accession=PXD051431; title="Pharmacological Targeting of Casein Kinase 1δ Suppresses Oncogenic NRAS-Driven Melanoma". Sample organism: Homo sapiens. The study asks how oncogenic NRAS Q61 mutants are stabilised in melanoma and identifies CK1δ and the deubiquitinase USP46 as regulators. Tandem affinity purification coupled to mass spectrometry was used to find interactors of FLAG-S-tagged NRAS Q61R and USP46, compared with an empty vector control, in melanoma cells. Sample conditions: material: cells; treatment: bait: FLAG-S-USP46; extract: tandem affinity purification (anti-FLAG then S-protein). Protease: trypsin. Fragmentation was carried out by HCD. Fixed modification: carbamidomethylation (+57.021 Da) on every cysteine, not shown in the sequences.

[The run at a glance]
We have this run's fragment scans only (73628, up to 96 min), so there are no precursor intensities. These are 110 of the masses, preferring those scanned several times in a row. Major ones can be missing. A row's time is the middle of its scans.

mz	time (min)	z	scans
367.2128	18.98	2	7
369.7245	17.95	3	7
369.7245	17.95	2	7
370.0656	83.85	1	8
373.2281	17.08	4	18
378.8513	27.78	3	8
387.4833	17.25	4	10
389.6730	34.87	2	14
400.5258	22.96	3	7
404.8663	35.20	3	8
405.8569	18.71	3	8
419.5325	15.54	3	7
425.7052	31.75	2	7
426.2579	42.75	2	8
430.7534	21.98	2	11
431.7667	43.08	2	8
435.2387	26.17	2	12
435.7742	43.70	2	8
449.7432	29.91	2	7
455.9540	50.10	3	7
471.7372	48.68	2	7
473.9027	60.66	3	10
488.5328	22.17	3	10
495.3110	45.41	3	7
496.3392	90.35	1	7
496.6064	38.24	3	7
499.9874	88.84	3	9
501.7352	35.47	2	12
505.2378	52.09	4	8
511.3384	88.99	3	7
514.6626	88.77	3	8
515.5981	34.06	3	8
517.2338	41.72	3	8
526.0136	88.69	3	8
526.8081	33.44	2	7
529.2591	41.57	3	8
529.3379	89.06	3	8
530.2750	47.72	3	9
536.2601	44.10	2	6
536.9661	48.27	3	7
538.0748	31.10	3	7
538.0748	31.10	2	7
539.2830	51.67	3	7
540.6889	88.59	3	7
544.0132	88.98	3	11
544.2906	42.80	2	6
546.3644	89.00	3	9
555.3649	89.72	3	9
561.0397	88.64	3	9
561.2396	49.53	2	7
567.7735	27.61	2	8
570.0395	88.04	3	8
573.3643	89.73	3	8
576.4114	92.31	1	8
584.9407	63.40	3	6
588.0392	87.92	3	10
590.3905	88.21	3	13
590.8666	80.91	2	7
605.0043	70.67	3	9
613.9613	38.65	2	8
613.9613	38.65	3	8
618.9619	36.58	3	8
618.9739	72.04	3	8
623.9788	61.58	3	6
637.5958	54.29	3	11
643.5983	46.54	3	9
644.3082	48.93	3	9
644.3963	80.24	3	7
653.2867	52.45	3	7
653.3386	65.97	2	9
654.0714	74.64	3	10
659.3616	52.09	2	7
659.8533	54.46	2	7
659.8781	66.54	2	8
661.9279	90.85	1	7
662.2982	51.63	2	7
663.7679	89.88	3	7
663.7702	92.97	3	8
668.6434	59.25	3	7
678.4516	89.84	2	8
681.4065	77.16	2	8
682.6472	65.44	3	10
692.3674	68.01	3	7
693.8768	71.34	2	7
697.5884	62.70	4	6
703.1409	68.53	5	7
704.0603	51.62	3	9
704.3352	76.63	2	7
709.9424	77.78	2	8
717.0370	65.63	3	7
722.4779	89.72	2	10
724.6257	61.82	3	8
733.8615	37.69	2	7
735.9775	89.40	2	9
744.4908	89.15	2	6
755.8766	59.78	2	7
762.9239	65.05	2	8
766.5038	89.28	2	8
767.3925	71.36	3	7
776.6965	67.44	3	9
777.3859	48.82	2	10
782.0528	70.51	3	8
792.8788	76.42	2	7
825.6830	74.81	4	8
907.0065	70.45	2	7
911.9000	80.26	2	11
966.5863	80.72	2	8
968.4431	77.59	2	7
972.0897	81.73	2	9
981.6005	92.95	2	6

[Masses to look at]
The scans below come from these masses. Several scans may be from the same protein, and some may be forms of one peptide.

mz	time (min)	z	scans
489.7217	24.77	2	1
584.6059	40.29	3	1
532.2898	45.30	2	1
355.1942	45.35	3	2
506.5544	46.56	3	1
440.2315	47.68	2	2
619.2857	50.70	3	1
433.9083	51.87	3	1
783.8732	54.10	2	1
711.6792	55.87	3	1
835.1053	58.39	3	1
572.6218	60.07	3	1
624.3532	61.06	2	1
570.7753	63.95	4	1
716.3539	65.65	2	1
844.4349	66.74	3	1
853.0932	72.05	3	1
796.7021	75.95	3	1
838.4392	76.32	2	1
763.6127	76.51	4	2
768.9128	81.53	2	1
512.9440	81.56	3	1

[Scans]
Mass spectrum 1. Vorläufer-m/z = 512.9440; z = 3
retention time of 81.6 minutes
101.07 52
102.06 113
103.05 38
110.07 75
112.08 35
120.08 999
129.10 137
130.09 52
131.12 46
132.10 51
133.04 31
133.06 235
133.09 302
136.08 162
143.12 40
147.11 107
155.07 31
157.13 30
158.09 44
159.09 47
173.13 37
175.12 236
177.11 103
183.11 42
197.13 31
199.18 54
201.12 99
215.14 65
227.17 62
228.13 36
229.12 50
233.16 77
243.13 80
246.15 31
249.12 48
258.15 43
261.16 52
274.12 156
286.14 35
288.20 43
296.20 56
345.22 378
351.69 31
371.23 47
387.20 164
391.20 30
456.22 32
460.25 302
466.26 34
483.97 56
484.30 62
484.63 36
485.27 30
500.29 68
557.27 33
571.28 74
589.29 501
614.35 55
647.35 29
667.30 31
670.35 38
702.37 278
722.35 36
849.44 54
Candidate peptides:
1. LCLISTFLEDGIR, 99%
Source protein: Surfeit locus protein 4 (SURF4, O15260)
Matched peaks: y1 at 175.12, y2 at 288.20, y3 at 345.22, y4 at 460.25, y5 at 589.29, y6 at 702.37, y6^2+ at 351.69, y7 at 849.44, b2 at 274.12, b3 at 387.20, b4 at 500.29, y1-NH3 at 158.09, y5-H2O at 571.28, internal-IS-CO at 173.13, internal-IS-H2O at 183.11, internal-LI-CO at 199.18, internal-IS at 201.12, internal-LE-CO at 215.14, internal-LI at 227.17, internal-FL-CO at 233.16, internal-LE at 243.13, internal-TF at 249.12, internal-FL at 261.16, internal-DGI at 286.14, imm E at 102.06, imm F at 120.08, imm C(cam) at 133.04

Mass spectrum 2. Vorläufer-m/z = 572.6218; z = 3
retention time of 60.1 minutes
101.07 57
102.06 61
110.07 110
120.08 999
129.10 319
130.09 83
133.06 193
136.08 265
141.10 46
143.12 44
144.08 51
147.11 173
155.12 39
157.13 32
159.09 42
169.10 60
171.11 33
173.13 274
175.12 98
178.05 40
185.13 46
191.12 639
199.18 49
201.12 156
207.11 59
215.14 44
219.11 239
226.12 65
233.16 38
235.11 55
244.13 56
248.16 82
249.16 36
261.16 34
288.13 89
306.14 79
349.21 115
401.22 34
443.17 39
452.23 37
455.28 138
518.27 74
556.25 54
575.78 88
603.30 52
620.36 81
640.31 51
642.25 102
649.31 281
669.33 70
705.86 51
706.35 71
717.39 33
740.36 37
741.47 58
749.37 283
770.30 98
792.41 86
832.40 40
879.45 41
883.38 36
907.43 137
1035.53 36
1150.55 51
Candidate peptides:
1. AFSLFDKDGDGTITTK, 99%
Source protein: Calmodulin-1 (CALM1, P0DP23)
Matched peaks: y1 at 147.11, y2 at 248.16, y3 at 349.21, y6 at 620.36, y8 at 792.41, y9 at 907.43, y10 at 1035.53, y10^2+ at 518.27, y11 at 1150.55, y11^2+ at 575.78, y12^2+ at 649.31, y13^2+ at 705.86, y14^2+ at 749.37, b2 at 219.11, b3 at 306.14, y1-H2O at 129.10, y1-NH3 at 130.09, y12-H2O^2+ at 640.31, y14-H2O^2+ at 740.36, b3-H2O at 288.13, b4-H2O at 401.22, a2 at 191.12, internal-SL-CO at 173.13, internal-SL at 201.12, internal-FS-CO at 207.11, internal-TI at 215.14, internal-LF-CO at 233.16, internal-FS at 235.11, internal-DK at 244.13, internal-LF at 261.16, imm F at 120.08

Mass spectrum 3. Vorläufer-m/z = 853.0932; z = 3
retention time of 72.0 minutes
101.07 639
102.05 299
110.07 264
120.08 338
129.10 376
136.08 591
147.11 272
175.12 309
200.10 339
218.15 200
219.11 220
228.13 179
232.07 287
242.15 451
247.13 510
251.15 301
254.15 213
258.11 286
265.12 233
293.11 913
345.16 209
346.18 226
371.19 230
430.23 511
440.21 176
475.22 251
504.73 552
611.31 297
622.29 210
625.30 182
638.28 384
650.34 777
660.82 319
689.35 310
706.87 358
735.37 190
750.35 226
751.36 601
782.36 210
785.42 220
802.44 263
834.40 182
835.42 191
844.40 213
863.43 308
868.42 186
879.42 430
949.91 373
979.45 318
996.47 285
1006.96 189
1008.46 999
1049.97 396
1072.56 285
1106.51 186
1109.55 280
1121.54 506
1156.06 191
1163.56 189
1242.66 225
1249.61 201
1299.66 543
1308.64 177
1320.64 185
Candidate peptides:
1. LHEEEIQELQAQIQEQHVQID, 99%
Source protein: Vimentin (VIM, P08670)
Matched peaks: y2 at 247.13, y5 at 611.31, y7 at 868.42, y8 at 996.47, y9 at 1109.55, y11 at 1308.64, b2 at 251.15, b5 at 638.28, b6 at 751.36, b7 at 879.42, b7^2+ at 440.21, b8 at 1008.46, b8^2+ at 504.73, b9 at 1121.54, b10 at 1249.61, b10^2+ at 625.30, b11 at 1320.64, b11^2+ at 660.82, b19^2+ at 1156.06, y8-NH3 at 979.45, internal-EIQ at 371.19, imm Q at 101.07, imm E at 102.05, imm H at 110.07

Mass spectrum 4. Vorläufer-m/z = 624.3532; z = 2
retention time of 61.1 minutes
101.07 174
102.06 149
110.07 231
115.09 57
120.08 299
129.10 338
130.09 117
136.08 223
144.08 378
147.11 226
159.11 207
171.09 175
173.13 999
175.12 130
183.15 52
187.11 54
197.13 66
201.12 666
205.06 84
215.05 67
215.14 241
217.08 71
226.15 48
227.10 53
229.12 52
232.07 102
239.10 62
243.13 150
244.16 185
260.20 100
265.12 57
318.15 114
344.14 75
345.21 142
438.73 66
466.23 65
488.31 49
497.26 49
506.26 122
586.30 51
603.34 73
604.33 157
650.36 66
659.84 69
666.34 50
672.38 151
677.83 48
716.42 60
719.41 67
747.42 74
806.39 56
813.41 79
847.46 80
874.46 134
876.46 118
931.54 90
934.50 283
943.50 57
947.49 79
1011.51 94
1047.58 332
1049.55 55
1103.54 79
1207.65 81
Candidate peptides:
1. TVLSQNLFTPK, 99%
Source protein: Dolichyl-diphosphooligosaccharide--protein glycosyltransferase subunit 2 (RPN2, P04844)
Matched peaks: y1 at 147.11, y2 at 244.16, y3 at 345.21, y6 at 719.41, y7 at 847.46, y8 at 934.50, y9 at 1047.58, b2 at 201.12, y1-H2O at 129.10, y1-NH3 at 130.09, y2-H2O at 226.15, a2 at 173.13, imm Q at 101.07, imm F at 120.08

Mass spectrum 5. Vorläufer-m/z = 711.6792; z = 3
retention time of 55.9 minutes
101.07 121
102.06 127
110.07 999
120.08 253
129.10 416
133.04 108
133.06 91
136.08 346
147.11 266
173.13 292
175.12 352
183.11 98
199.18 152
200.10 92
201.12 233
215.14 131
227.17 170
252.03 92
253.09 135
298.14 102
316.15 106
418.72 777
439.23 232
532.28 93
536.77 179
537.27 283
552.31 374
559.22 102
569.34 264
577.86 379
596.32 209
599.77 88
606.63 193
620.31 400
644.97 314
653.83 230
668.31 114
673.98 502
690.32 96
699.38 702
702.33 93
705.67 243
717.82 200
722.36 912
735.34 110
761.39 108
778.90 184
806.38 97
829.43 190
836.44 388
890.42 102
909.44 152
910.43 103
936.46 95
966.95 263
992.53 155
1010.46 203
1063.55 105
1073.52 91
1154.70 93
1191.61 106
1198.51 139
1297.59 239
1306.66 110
Candidate peptides:
1. LSDCTIHDGAAGVHFIYTR, 99%
Source protein: Heterogeneous nuclear ribonucleoprotein F (HNRNPF, P52597)
Matched peaks: y1 at 175.12, y3 at 439.23, y4 at 552.31, y5 at 699.38, y6 at 836.44, y6^2+ at 418.72, y8 at 992.53, y9 at 1063.55, y9^2+ at 532.28, y11 at 1191.61, y11^2+ at 596.32, y12 at 1306.66, y12^2+ at 653.83, y13^2+ at 722.36, y14^2+ at 778.90, y15^2+ at 829.43, y16^2+ at 909.44, y16^3+ at 606.63, y17^2+ at 966.95, y17^3+ at 644.97, y18^2+ at 1010.46, y18^3+ at 673.98, b2 at 201.12, b3 at 316.15, b12 at 1198.51, b13 at 1297.59, b14^2+ at 717.82, b2-H2O at 183.11, b3-H2O at 298.14, b5-H2O at 559.22, a2 at 173.13, p-H2O^3+ at 705.67, internal-GAA at 200.10, internal-TI at 215.14, internal-HD at 253.09, imm H at 110.07, imm F at 120.08, imm C(cam) at 133.04, imm Y at 136.08

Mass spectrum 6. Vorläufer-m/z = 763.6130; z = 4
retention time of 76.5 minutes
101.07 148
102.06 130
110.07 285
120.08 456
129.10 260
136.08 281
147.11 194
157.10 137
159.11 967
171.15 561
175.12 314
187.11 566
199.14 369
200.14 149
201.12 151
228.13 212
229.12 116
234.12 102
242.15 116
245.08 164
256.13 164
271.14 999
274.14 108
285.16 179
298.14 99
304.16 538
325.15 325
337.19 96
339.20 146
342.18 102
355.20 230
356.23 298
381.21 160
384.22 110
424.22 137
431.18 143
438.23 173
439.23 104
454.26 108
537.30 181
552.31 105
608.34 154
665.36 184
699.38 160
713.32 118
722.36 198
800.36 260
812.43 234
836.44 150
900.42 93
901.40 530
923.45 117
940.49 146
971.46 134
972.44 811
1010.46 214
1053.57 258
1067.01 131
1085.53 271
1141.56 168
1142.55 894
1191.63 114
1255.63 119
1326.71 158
Against scan 5, this peptide measures about 918.41 Da heavier. The peaks in common include that scan's y1, y3, y4, y5, y6, y11, y13^2+ and y18^2+.
Candidate peptides:
1. SVEDVQNFLSDCTIHDGAAGVHFIYTR, 90%
Source protein: Heterogeneous nuclear ribonucleoprotein F (HNRNPF, P52597)
Matched peaks: y1 at 175.12, y3 at 439.23, y4 at 552.31, y5 at 699.38, y6 at 836.44, y9^3+ at 355.20, y11 at 1191.63, y13^2+ at 722.36, y18^2+ at 1010.46, y19^2+ at 1067.01, b2 at 187.11, b4 at 431.18, y16-H2O^2+ at 900.42, b3-H2O at 298.14, b8-H2O at 901.40, a2 at 159.11, internal-AGV at 228.13, internal-VQN at 342.18, imm Q at 101.07, imm E at 102.06, imm H at 110.07, imm F at 120.08, imm Y at 136.08

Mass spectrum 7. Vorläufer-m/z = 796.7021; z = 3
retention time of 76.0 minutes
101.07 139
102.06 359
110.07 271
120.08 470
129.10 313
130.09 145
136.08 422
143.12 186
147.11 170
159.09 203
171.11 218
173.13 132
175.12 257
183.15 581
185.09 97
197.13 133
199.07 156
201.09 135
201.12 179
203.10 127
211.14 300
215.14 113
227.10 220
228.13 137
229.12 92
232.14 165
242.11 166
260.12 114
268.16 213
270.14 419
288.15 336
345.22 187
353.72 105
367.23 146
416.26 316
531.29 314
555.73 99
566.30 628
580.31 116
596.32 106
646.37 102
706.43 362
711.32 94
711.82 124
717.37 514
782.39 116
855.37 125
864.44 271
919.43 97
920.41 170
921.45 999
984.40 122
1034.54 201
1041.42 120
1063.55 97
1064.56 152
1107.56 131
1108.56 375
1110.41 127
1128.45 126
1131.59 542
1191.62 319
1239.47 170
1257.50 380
Candidate peptides:
1. VTIHECDEGSEPLGFWDALGR, 99%
Source protein: Supervillin (SVIL, O95425)
Matched peaks: y1 at 175.12, y2 at 232.14, y4 at 416.26, y5 at 531.29, y6 at 717.37, y7 at 864.44, y8 at 921.45, y9 at 1034.54, y10 at 1131.59, y10^2+ at 566.30, b2 at 201.12, b5 at 580.31, b7 at 855.37, b8 at 984.40, b9 at 1041.42, b10 at 1128.45, b11 at 1257.50, b10-H2O^2+ at 555.73, a2 at 173.13, internal-LG-CO at 143.12, internal-LG at 171.11, internal-PL-CO at 183.15, internal-TI-H2O at 197.13, internal-PL at 211.14, internal-TI at 215.14, internal-EP at 227.10, internal-PLG at 268.16, imm E at 102.06, imm H at 110.07, imm F at 120.08, imm W at 159.09

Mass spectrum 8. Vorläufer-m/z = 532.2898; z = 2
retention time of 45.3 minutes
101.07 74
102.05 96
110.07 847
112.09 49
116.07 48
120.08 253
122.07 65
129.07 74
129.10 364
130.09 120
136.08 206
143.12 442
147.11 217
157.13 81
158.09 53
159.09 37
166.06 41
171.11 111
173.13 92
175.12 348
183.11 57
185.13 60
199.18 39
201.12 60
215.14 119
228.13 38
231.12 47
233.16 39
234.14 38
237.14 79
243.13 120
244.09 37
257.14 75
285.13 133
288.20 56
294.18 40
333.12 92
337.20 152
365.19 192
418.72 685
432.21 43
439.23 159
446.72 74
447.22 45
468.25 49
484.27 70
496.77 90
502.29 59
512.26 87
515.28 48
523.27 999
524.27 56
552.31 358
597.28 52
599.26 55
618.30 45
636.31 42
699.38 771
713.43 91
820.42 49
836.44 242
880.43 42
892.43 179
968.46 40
Relative to scan 5, this peptide measures about 1069.45 Da lighter. The peaks in common include that scan's y1, y3, y4, y5, y6 and y6^2+. Moved by the same mass: scan 5's b12 to 129.07 (b2 here), b13 to 228.13 (b3 here).
Candidate peptides:
1. AGVHFIYTR, 99%
Source protein: Heterogeneous nuclear ribonucleoprotein F (HNRNPF, P52597)
Matched peaks: y1 at 175.12, y3 at 439.23, y4 at 552.31, y5 at 699.38, y6 at 836.44, y6^2+ at 418.72, y7^2+ at 468.25, y8^2+ at 496.77, b2 at 129.07, b3 at 228.13, b4 at 365.19, b5 at 512.26, y1-NH3 at 158.09, a2 at 101.07, a4 at 337.20, a5 at 484.27, internal-VH at 237.14, internal-HF-CO at 257.14, internal-HF at 285.13, imm H at 110.07, imm R-NH3 at 112.09, imm F at 120.08, imm Y at 136.08

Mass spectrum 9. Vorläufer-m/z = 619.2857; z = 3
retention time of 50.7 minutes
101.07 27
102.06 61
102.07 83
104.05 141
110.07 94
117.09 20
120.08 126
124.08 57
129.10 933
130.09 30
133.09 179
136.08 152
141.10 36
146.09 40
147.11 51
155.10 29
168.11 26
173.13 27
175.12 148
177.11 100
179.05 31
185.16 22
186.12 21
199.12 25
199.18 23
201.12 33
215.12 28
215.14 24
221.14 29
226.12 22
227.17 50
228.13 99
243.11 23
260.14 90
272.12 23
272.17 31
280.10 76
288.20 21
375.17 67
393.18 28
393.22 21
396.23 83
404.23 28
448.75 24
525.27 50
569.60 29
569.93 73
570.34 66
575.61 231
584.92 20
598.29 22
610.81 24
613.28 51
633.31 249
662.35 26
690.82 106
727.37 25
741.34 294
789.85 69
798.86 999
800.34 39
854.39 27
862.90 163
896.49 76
Candidate peptides:
1. MKDTDSEEEIREAFR, 99%
Source protein: Calmodulin-1 (CALM1, P0DP23)
Matched peaks: y1 at 175.12, y3 at 393.22, y6^2+ at 396.23, y8^2+ at 525.27, y10^2+ at 633.31, y11^2+ at 690.82, y12^2+ at 741.34, y13^2+ at 798.86, y14^2+ at 862.90, y14^3+ at 575.61, b2 at 260.14, b3 at 375.17, y13-H2O^2+ at 789.85, y14-NH3^2+ at 854.39, b2-NH3 at 243.11, p-H2O^3+ at 613.28, imm E at 102.06, imm M at 104.05, imm F at 120.08

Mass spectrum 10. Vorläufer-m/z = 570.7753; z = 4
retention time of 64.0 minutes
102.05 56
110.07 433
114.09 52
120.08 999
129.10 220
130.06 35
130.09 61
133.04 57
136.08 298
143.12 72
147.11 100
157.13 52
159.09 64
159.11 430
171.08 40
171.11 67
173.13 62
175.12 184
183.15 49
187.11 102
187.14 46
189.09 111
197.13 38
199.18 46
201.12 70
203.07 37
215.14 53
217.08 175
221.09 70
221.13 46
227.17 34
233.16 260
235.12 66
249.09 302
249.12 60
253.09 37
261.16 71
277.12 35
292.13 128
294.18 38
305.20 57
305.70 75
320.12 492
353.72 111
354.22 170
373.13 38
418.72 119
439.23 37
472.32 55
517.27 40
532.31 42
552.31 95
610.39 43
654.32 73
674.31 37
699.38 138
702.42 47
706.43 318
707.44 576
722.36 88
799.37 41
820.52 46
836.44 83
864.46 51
Relative to scan 5, this peptide measures about 147.06 Da heavier. The peaks in common include that scan's y1, y3, y4, y5, y6, y6^2+ and y13^2+.
Candidate peptides:
1. FLSDCTIHDGAAGVHFIYTR, 90%
Source protein: Heterogeneous nuclear ribonucleoprotein F (HNRNPF, P52597)
Matched peaks: y1 at 175.12, y3 at 439.23, y4 at 552.31, y5 at 699.38, y6 at 836.44, y6^2+ at 418.72, y13^2+ at 722.36, b2 at 261.16, a2 at 233.16, imm H at 110.07, imm F at 120.08, imm C(cam) at 133.04, imm Y at 136.08

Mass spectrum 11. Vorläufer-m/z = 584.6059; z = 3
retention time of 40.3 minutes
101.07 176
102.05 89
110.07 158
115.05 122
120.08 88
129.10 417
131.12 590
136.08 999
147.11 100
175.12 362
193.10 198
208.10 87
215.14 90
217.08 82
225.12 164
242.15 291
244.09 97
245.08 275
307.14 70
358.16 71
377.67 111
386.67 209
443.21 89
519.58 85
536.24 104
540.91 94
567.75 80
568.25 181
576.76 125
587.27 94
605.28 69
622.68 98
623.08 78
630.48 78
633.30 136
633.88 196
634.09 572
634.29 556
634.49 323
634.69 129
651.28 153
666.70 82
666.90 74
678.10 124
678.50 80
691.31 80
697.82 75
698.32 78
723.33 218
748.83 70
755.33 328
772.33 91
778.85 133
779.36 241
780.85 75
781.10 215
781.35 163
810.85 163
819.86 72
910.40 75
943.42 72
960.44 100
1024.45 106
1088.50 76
Candidate peptides:
1. LQDEIQNMKEEM[+15.9949]AR isolated at M+1, 85%
Source protein: Vimentin (VIM, P08670)
Matched peaks: y1 at 175.12, y5 at 651.28, y6 at 779.36, y7 at 910.40, y8 at 1024.45, y9^2+ at 576.76, y10^2+ at 633.30, y11^2+ at 697.82, y12^2+ at 755.33, b2 at 242.15, y5-CH4SO at 587.27, y9-H2O^2+ at 567.75, y9-NH3^2+ at 568.25, y12-CH4SO^2+ at 723.33, y13-NH3^2+ at 810.85, b2-NH3 at 225.12, internal-DEI at 358.16, imm Q at 101.07, imm E at 102.05, y11^2+ 13C at 698.32

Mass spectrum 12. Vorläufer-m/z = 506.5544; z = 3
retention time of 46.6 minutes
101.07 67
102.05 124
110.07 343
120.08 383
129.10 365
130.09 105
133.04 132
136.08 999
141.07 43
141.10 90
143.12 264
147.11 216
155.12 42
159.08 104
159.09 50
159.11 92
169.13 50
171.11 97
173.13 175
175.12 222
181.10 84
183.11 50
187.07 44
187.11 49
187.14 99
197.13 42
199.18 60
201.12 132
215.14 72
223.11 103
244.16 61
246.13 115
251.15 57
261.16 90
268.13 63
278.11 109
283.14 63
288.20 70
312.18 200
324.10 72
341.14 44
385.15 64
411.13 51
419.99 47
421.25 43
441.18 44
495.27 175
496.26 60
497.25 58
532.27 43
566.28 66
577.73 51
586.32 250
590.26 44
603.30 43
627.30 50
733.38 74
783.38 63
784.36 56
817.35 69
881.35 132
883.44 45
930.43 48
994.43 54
Candidate peptides:
1. LSYCLSGM[+15.9949]YDHR, 99%
Source protein: Heterogeneous nuclear ribonucleoprotein F (HNRNPF, P52597)
Matched peaks: y1 at 175.12, y2 at 312.18, y4 at 590.26, y7 at 881.35, y7^2+ at 441.18, y8 at 994.43, y9^2+ at 577.73, b2 at 201.12, y7-CH4SO at 817.35, b2-H2O at 183.11, a2 at 173.13, internal-SYC at 411.13, imm H at 110.07, imm C(cam) at 133.04, imm Y at 136.08

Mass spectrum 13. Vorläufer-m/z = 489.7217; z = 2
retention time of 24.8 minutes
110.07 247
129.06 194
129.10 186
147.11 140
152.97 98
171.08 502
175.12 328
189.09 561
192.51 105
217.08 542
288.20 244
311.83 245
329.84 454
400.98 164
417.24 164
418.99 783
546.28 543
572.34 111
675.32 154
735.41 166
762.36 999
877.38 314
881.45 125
Candidate peptides:
1. TDSEEEIR, 99%
Source protein: Calmodulin-1 (CALM1, P0DP23)
Matched peaks: y1 at 175.12, y2 at 288.20, y3 at 417.24, y4 at 546.28, y5 at 675.32, y6 at 762.36, y7 at 877.38, b2 at 217.08, a2 at 189.09

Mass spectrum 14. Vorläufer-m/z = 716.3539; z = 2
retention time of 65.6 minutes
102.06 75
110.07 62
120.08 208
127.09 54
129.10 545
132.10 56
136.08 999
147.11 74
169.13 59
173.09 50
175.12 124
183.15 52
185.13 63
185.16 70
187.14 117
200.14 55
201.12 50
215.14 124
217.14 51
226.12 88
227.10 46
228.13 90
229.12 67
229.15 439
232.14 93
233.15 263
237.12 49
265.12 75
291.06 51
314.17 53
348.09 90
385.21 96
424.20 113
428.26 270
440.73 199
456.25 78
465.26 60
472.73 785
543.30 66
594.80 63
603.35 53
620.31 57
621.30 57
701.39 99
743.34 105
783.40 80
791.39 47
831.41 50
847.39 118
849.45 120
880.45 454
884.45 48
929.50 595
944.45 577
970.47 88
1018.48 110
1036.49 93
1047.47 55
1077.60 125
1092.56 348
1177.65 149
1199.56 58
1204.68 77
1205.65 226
Candidate peptides:
1. KIEFDSASGTYTL, 80%
Source protein: Dolichyl-diphosphooligosaccharide--protein glycosyltransferase subunit 2 (RPN2, P04844), if the peptide is right
Matched peaks: y1 at 132.10, y2 at 233.15, b7 at 791.39, b10 at 1036.49, b11 at 1199.56, y2-H2O at 215.14, b10-H2O at 1018.48, imm E at 102.06, imm F at 120.08, imm Y at 136.08

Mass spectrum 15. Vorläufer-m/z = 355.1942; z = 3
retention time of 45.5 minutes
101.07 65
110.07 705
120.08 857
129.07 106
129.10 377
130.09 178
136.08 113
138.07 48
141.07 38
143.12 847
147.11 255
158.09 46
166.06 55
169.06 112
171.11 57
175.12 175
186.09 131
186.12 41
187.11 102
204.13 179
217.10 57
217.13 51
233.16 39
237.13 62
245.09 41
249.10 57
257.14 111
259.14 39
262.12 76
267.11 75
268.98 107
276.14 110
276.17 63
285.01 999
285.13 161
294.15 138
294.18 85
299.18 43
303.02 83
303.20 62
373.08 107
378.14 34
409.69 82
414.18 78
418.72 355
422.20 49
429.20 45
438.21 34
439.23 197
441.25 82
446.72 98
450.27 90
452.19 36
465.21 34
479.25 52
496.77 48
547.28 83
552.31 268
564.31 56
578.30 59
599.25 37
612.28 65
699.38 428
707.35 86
Same neutral mass as scan 8, in a different charge state and at about the same time. The peaks in common include that scan's b2, y1, y3, y4, y5, y6^2+ and y8^2+.
Candidate peptides:
1. AGVHFIYTR, 99%
Source protein: Heterogeneous nuclear ribonucleoprotein F (HNRNPF, P52597)
Matched peaks: y1 at 175.12, y3 at 439.23, y4 at 552.31, y5 at 699.38, y6^2+ at 418.72, y8^2+ at 496.77, b2 at 129.07, y1-NH3 at 158.09, y2-NH3 at 259.14, y3-NH3 at 422.20, a2 at 101.07, internal-GVH at 294.15, imm H at 110.07, imm F at 120.08, imm Y at 136.08

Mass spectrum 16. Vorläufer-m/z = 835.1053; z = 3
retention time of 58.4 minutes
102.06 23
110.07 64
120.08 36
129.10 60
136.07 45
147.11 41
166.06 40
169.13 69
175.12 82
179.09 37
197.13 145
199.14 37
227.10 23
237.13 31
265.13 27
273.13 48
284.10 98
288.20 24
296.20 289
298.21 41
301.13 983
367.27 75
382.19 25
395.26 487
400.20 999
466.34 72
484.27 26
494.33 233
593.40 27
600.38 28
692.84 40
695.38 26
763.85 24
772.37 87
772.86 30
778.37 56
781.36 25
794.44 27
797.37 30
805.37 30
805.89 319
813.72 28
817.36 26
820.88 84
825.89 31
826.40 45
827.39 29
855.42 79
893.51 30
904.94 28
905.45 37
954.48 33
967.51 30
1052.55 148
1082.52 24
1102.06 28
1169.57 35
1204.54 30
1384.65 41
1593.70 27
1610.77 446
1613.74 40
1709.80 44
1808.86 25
Candidate peptides:
1. YHVPVVVVPEGSASDTHEQAILR, 99%
Source protein: Dolichyl-diphosphooligosaccharide--protein glycosyltransferase subunit 2 (RPN2, P04844)
Matched peaks: y1 at 175.12, y2 at 288.20, y5 at 600.38, y8 at 967.51, y8^2+ at 484.27, y10 at 1169.57, y13 at 1384.65, y13^2+ at 692.84, y15 at 1610.77, y15^2+ at 805.89, y16 at 1709.80, y16^2+ at 855.42, y17^2+ at 904.94, y18^2+ at 954.48, y20^2+ at 1052.55, y21^2+ at 1102.06, b2 at 301.13, b3 at 400.20, b6 at 695.38, b7 at 794.44, b8 at 893.51, y15-NH3^2+ at 797.37, b3-H2O at 382.19, a2 at 273.13, internal-VP-CO at 169.13, internal-VP at 197.13, internal-VV at 199.14, internal-PE at 227.10, internal-HV at 237.13, internal-VPV at 296.20, internal-VVV at 298.21, internal-VPVV at 395.26, internal-PVVVV at 494.33, imm E at 102.06, imm H at 110.07, imm Y at 136.07, y17^2+ 13C at 905.45

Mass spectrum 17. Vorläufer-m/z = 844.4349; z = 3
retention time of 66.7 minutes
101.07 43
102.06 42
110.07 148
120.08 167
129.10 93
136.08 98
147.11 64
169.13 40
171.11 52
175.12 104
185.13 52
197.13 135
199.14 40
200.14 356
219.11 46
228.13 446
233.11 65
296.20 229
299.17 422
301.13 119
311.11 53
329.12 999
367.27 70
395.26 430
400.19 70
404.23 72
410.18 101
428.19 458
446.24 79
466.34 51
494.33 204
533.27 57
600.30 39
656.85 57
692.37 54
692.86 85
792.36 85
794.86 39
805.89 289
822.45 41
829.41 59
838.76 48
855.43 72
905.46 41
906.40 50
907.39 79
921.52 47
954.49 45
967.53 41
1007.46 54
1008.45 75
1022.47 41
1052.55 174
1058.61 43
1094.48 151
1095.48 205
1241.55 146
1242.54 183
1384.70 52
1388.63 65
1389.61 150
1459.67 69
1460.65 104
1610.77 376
Candidate peptides:
1. [+27.9949]-YHVPVVVVPEGSASDTHEQAILR, 30%
Source protein: Dolichyl-diphosphooligosaccharide--protein glycosyltransferase subunit 2 (RPN2, P04844), if the peptide is right
Matched peaks: y1 at 175.12, y8 at 967.53, y13 at 1384.70, y15 at 1610.77, y15^2+ at 805.89, y16^2+ at 855.43, y18^2+ at 954.49, y20^2+ at 1052.55, b2 at 329.12, b3 at 428.19, b7 at 822.45, b8 at 921.52, y9-NH3^2+ at 533.27, b2-H2O at 311.11, b3-H2O at 410.18, a2 at 301.13, a3 at 400.19, p-NH3^3+ at 838.76, internal-VP-CO at 169.13, internal-AI at 185.13, internal-VP at 197.13, internal-VV at 199.14, internal-VPV at 296.20, internal-VPVV at 395.26, internal-PVVVV at 494.33, imm Q at 101.07, imm E at 102.06, imm H at 110.07, imm Y at 136.08

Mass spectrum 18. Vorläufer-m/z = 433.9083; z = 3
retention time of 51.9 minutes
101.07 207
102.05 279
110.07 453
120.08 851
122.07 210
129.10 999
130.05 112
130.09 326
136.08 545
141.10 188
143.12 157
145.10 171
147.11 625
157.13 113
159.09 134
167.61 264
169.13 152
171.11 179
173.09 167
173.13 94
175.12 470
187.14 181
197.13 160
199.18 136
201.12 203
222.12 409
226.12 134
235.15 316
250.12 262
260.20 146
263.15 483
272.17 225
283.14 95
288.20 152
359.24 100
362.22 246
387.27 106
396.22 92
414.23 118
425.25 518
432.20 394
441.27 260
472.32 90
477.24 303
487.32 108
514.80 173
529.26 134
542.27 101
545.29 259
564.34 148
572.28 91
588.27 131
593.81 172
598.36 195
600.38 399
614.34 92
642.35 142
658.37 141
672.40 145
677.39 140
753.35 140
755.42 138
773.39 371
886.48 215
Candidate peptides:
1. IGDKLDIICPR, 99%
Source protein: Ephrin-B1 (EFNB1, P98172)
Matched peaks: y1 at 175.12, y2 at 272.17, y3 at 432.20, y4 at 545.29, y5 at 658.37, y6 at 773.39, y7 at 886.48, y10^2+ at 593.81, b2 at 171.11, b4 at 414.23, b6 at 642.35, b7 at 755.42, b4-H2O at 396.22, a2 at 143.12, a6 at 614.34

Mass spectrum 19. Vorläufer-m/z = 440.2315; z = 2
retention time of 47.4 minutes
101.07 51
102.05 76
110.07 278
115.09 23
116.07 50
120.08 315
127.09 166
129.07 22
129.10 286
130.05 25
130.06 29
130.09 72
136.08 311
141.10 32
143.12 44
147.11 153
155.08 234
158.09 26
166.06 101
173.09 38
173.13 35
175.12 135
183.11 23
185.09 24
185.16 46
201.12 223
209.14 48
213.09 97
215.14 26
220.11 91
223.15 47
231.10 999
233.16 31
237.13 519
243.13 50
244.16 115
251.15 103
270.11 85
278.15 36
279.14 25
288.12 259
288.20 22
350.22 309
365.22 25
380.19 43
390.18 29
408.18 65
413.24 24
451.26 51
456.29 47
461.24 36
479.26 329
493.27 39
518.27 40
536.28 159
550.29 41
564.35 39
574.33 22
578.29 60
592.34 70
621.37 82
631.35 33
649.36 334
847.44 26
Candidate peptides:
1. VHIEIGPD, 98%
Source protein: Heterogeneous nuclear ribonucleoprotein F (HNRNPF, P52597) (or a close relative)
Matched peaks: y2 at 231.10, y3 at 288.12, b2 at 237.13, b3 at 350.22, b4 at 479.26, b5 at 592.34, b6 at 649.36, y2-H2O at 213.09, y3-H2O at 270.11, b4-H2O at 461.24, b5-H2O at 574.33, a2 at 209.14, a4 at 451.26, a5 at 564.35, a6 at 621.37, internal-GP-CO at 127.09, internal-GP at 155.08, internal-IE-CO at 215.14, internal-HI-CO at 223.15, internal-IE at 243.13, internal-HI at 251.15, internal-HIE at 380.19, internal-IEIG at 413.24, internal-HIEI at 493.27, imm E at 102.05, imm H at 110.07

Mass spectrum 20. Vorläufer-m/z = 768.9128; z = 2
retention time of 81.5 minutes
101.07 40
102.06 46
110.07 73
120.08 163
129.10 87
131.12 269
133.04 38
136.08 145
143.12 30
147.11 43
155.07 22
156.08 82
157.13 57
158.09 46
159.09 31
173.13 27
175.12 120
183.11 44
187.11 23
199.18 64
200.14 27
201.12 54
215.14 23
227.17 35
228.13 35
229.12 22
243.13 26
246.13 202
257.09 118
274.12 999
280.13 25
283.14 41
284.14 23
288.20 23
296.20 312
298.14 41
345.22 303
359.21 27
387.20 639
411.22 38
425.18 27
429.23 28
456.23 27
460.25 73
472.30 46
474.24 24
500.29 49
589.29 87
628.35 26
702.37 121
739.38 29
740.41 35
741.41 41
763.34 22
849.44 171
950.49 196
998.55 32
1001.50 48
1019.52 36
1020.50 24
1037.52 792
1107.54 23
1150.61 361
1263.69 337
Same neutral mass as scan 1, in a different charge state and at about the same time. Shared peaks include scan 1's b4, y1, y2, y3, y4, y5, y6 and y7.
Candidate peptides:
1. LCLISTFLEDGIR, 99%
Source protein: Surfeit locus protein 4 (SURF4, O15260)
Matched peaks: y1 at 175.12, y2 at 288.20, y3 at 345.22, y4 at 460.25, y5 at 589.29, y6 at 702.37, y7 at 849.44, y8 at 950.49, y9 at 1037.52, y10 at 1150.61, y11 at 1263.69, b2 at 274.12, b3 at 387.20, b4 at 500.29, y1-NH3 at 158.09, y9-H2O at 1019.52, y9-NH3 at 1020.50, a2 at 246.13, a3 at 359.21, a4 at 472.30, internal-IS-CO at 173.13, internal-IS-H2O at 183.11, internal-LI-CO at 199.18, internal-IS at 201.12, internal-LE-CO at 215.14, internal-LI at 227.17, internal-LE at 243.13, internal-CLIS at 474.24, imm E at 102.06, imm F at 120.08, imm C(cam) at 133.04

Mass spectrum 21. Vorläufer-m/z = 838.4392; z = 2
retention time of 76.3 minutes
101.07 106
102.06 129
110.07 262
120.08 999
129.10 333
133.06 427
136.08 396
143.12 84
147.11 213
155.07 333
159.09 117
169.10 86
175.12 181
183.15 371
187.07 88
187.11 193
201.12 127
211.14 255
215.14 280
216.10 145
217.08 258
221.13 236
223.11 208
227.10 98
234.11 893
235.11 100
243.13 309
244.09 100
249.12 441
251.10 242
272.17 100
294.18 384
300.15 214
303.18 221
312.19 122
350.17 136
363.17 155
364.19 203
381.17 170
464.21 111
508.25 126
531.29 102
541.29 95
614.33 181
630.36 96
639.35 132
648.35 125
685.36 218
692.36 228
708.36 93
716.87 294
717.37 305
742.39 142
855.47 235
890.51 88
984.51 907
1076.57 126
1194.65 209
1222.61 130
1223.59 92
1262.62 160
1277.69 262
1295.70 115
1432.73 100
Candidate peptides:
1. SYLIHAGLEPLTFTN, 99%
Source protein: Supervillin (SVIL, O95425)
Matched peaks: y1 at 133.06, y2 at 234.11, y3 at 381.17, y6 at 692.36, b2 at 251.10, b3 at 364.19, b5 at 614.33, b6 at 685.36, b7 at 742.39, b8 at 855.47, b9 at 984.51, b10^2+ at 541.29, b11 at 1194.65, b12 at 1295.70, b12^2+ at 648.35, y2-H2O at 216.10, y2-NH3 at 217.08, y3-H2O at 363.17, y4-H2O at 464.21, b12-H2O at 1277.69, b12-H2O^2+ at 639.35, a2 at 223.11, internal-PL-CO at 183.15, internal-PL at 211.14, internal-LT at 215.14, internal-TF-CO at 221.13, internal-EP at 227.10, internal-LE at 243.13, internal-TF at 249.12, internal-PLT-H2O at 294.18, internal-GLE at 300.15, internal-PLT at 312.19, internal-TFT at 350.17, imm E at 102.06, imm H at 110.07, imm F at 120.08, imm Y at 136.08

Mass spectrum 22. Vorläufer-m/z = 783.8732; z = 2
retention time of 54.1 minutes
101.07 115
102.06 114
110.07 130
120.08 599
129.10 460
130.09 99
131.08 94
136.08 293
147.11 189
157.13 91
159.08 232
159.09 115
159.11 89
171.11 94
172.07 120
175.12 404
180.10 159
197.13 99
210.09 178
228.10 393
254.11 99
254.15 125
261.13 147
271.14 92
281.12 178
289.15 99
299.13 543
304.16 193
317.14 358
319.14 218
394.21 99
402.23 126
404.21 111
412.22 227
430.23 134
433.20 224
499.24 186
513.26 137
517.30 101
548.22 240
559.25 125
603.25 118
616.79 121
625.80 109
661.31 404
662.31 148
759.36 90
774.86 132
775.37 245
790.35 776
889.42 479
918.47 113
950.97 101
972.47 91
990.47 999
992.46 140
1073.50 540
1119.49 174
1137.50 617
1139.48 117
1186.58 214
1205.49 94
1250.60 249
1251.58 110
Candidate peptides:
1. GTSALM[+15.9949]TVELDEER, 99%
Source protein: Supervillin (SVIL, O95425)
Matched peaks: y1 at 175.12, y2 at 304.16, y3 at 433.20, y4 at 548.22, y5 at 661.31, y6 at 790.35, y7 at 889.42, y8 at 990.47, y9 at 1137.50, y10 at 1250.60, y10^2+ at 625.80, b2 at 159.08, b4 at 317.14, b5 at 430.23, y8-H2O at 972.47, y9-CH4SO at 1073.50, y9-H2O at 1119.49, y10-CH4SO at 1186.58, y10-H2O^2+ at 616.79, b3-H2O at 228.10, b4-H2O at 299.13, b5-H2O at 412.22, b6-CH4SO at 513.26, b6-H2O at 559.25, a2 at 131.08, a4 at 289.15, a5 at 402.23, p-H2O^2+ at 774.86, internal-LM[+15.9949] at 261.13, imm E at 102.06, p-H2O^2+ 13C at 775.37

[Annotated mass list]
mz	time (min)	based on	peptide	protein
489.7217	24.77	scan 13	TDSEEEIR	CALM1
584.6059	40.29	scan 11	LQDEIQNMKEEM[+15.9949]AR isolated at M+1	VIM
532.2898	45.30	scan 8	AGVHFIYTR	HNRNPF
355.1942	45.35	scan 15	AGVHFIYTR	HNRNPF
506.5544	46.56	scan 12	LSYCLSGM[+15.9949]YDHR	HNRNPF
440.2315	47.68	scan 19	VHIEIGPD	HNRNPF (or a close relative)
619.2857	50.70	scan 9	MKDTDSEEEIREAFR	CALM1
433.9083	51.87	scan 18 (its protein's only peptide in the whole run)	IGDKLDIICPR	EFNB1 (rests on one peptide)
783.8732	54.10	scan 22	GTSALM[+15.9949]TVELDEER	SVIL
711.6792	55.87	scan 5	LSDCTIHDGAAGVHFIYTR	HNRNPF
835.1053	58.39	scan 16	YHVPVVVVPEGSASDTHEQAILR	RPN2
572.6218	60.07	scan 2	AFSLFDKDGDGTITTK	CALM1
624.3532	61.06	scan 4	TVLSQNLFTPK	RPN2
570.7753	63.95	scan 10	FLSDCTIHDGAAGVHFIYTR	HNRNPF
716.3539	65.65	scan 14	KIEFDSASGTYTL (uncertain)	RPN2, if the peptide is right
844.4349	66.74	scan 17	[+27.9949]-YHVPVVVVPEGSASDTHEQAILR (only a guess)	RPN2, if the peptide is right
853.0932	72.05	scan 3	LHEEEIQELQAQIQEQHVQID	VIM
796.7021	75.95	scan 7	VTIHECDEGSEPLGFWDALGR	SVIL
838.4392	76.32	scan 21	SYLIHAGLEPLTFTN	SVIL
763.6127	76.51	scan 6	SVEDVQNFLSDCTIHDGAAGVHFIYTR	HNRNPF
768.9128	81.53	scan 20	LCLISTFLEDGIR	SURF4
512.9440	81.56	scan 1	LCLISTFLEDGIR	SURF4

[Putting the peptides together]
- Scans 2, 9 and 13: 3 peptides of Calmodulin-1 (CALM1, P0DP23). These scans cover residues 16-31 and 77-91 of its 149 residues.
- Scans 3 and 11: 2 peptides of Vimentin (VIM, P08670). These scans cover residues 237-257 and 365-378 of its 466 residues.
- Scans 4 and 16: 2 peptides of Dolichyl-diphosphooligosaccharide--protein glycosyltransferase subunit 2 (RPN2, P04844). These scans cover residues 267-289 and 513-523 of its 631 residues. Scans 14 and 17 may belong here too.
- Scans 5, 6, 8, 10, 12, 15 and 19: 6 peptides of Heterogeneous nuclear ribonucleoprotein F (HNRNPF, P52597). These scans cover residues 23-49, 264-275 and 317-324 of its 415 residues. 1 of the peptides could also come from a close relative.
- Scans 7, 21 and 22: 3 peptides of Supervillin (SVIL, O95425). These scans cover residues 1827-1840, 1961-1981 and 2103-2117 of its 2214 residues.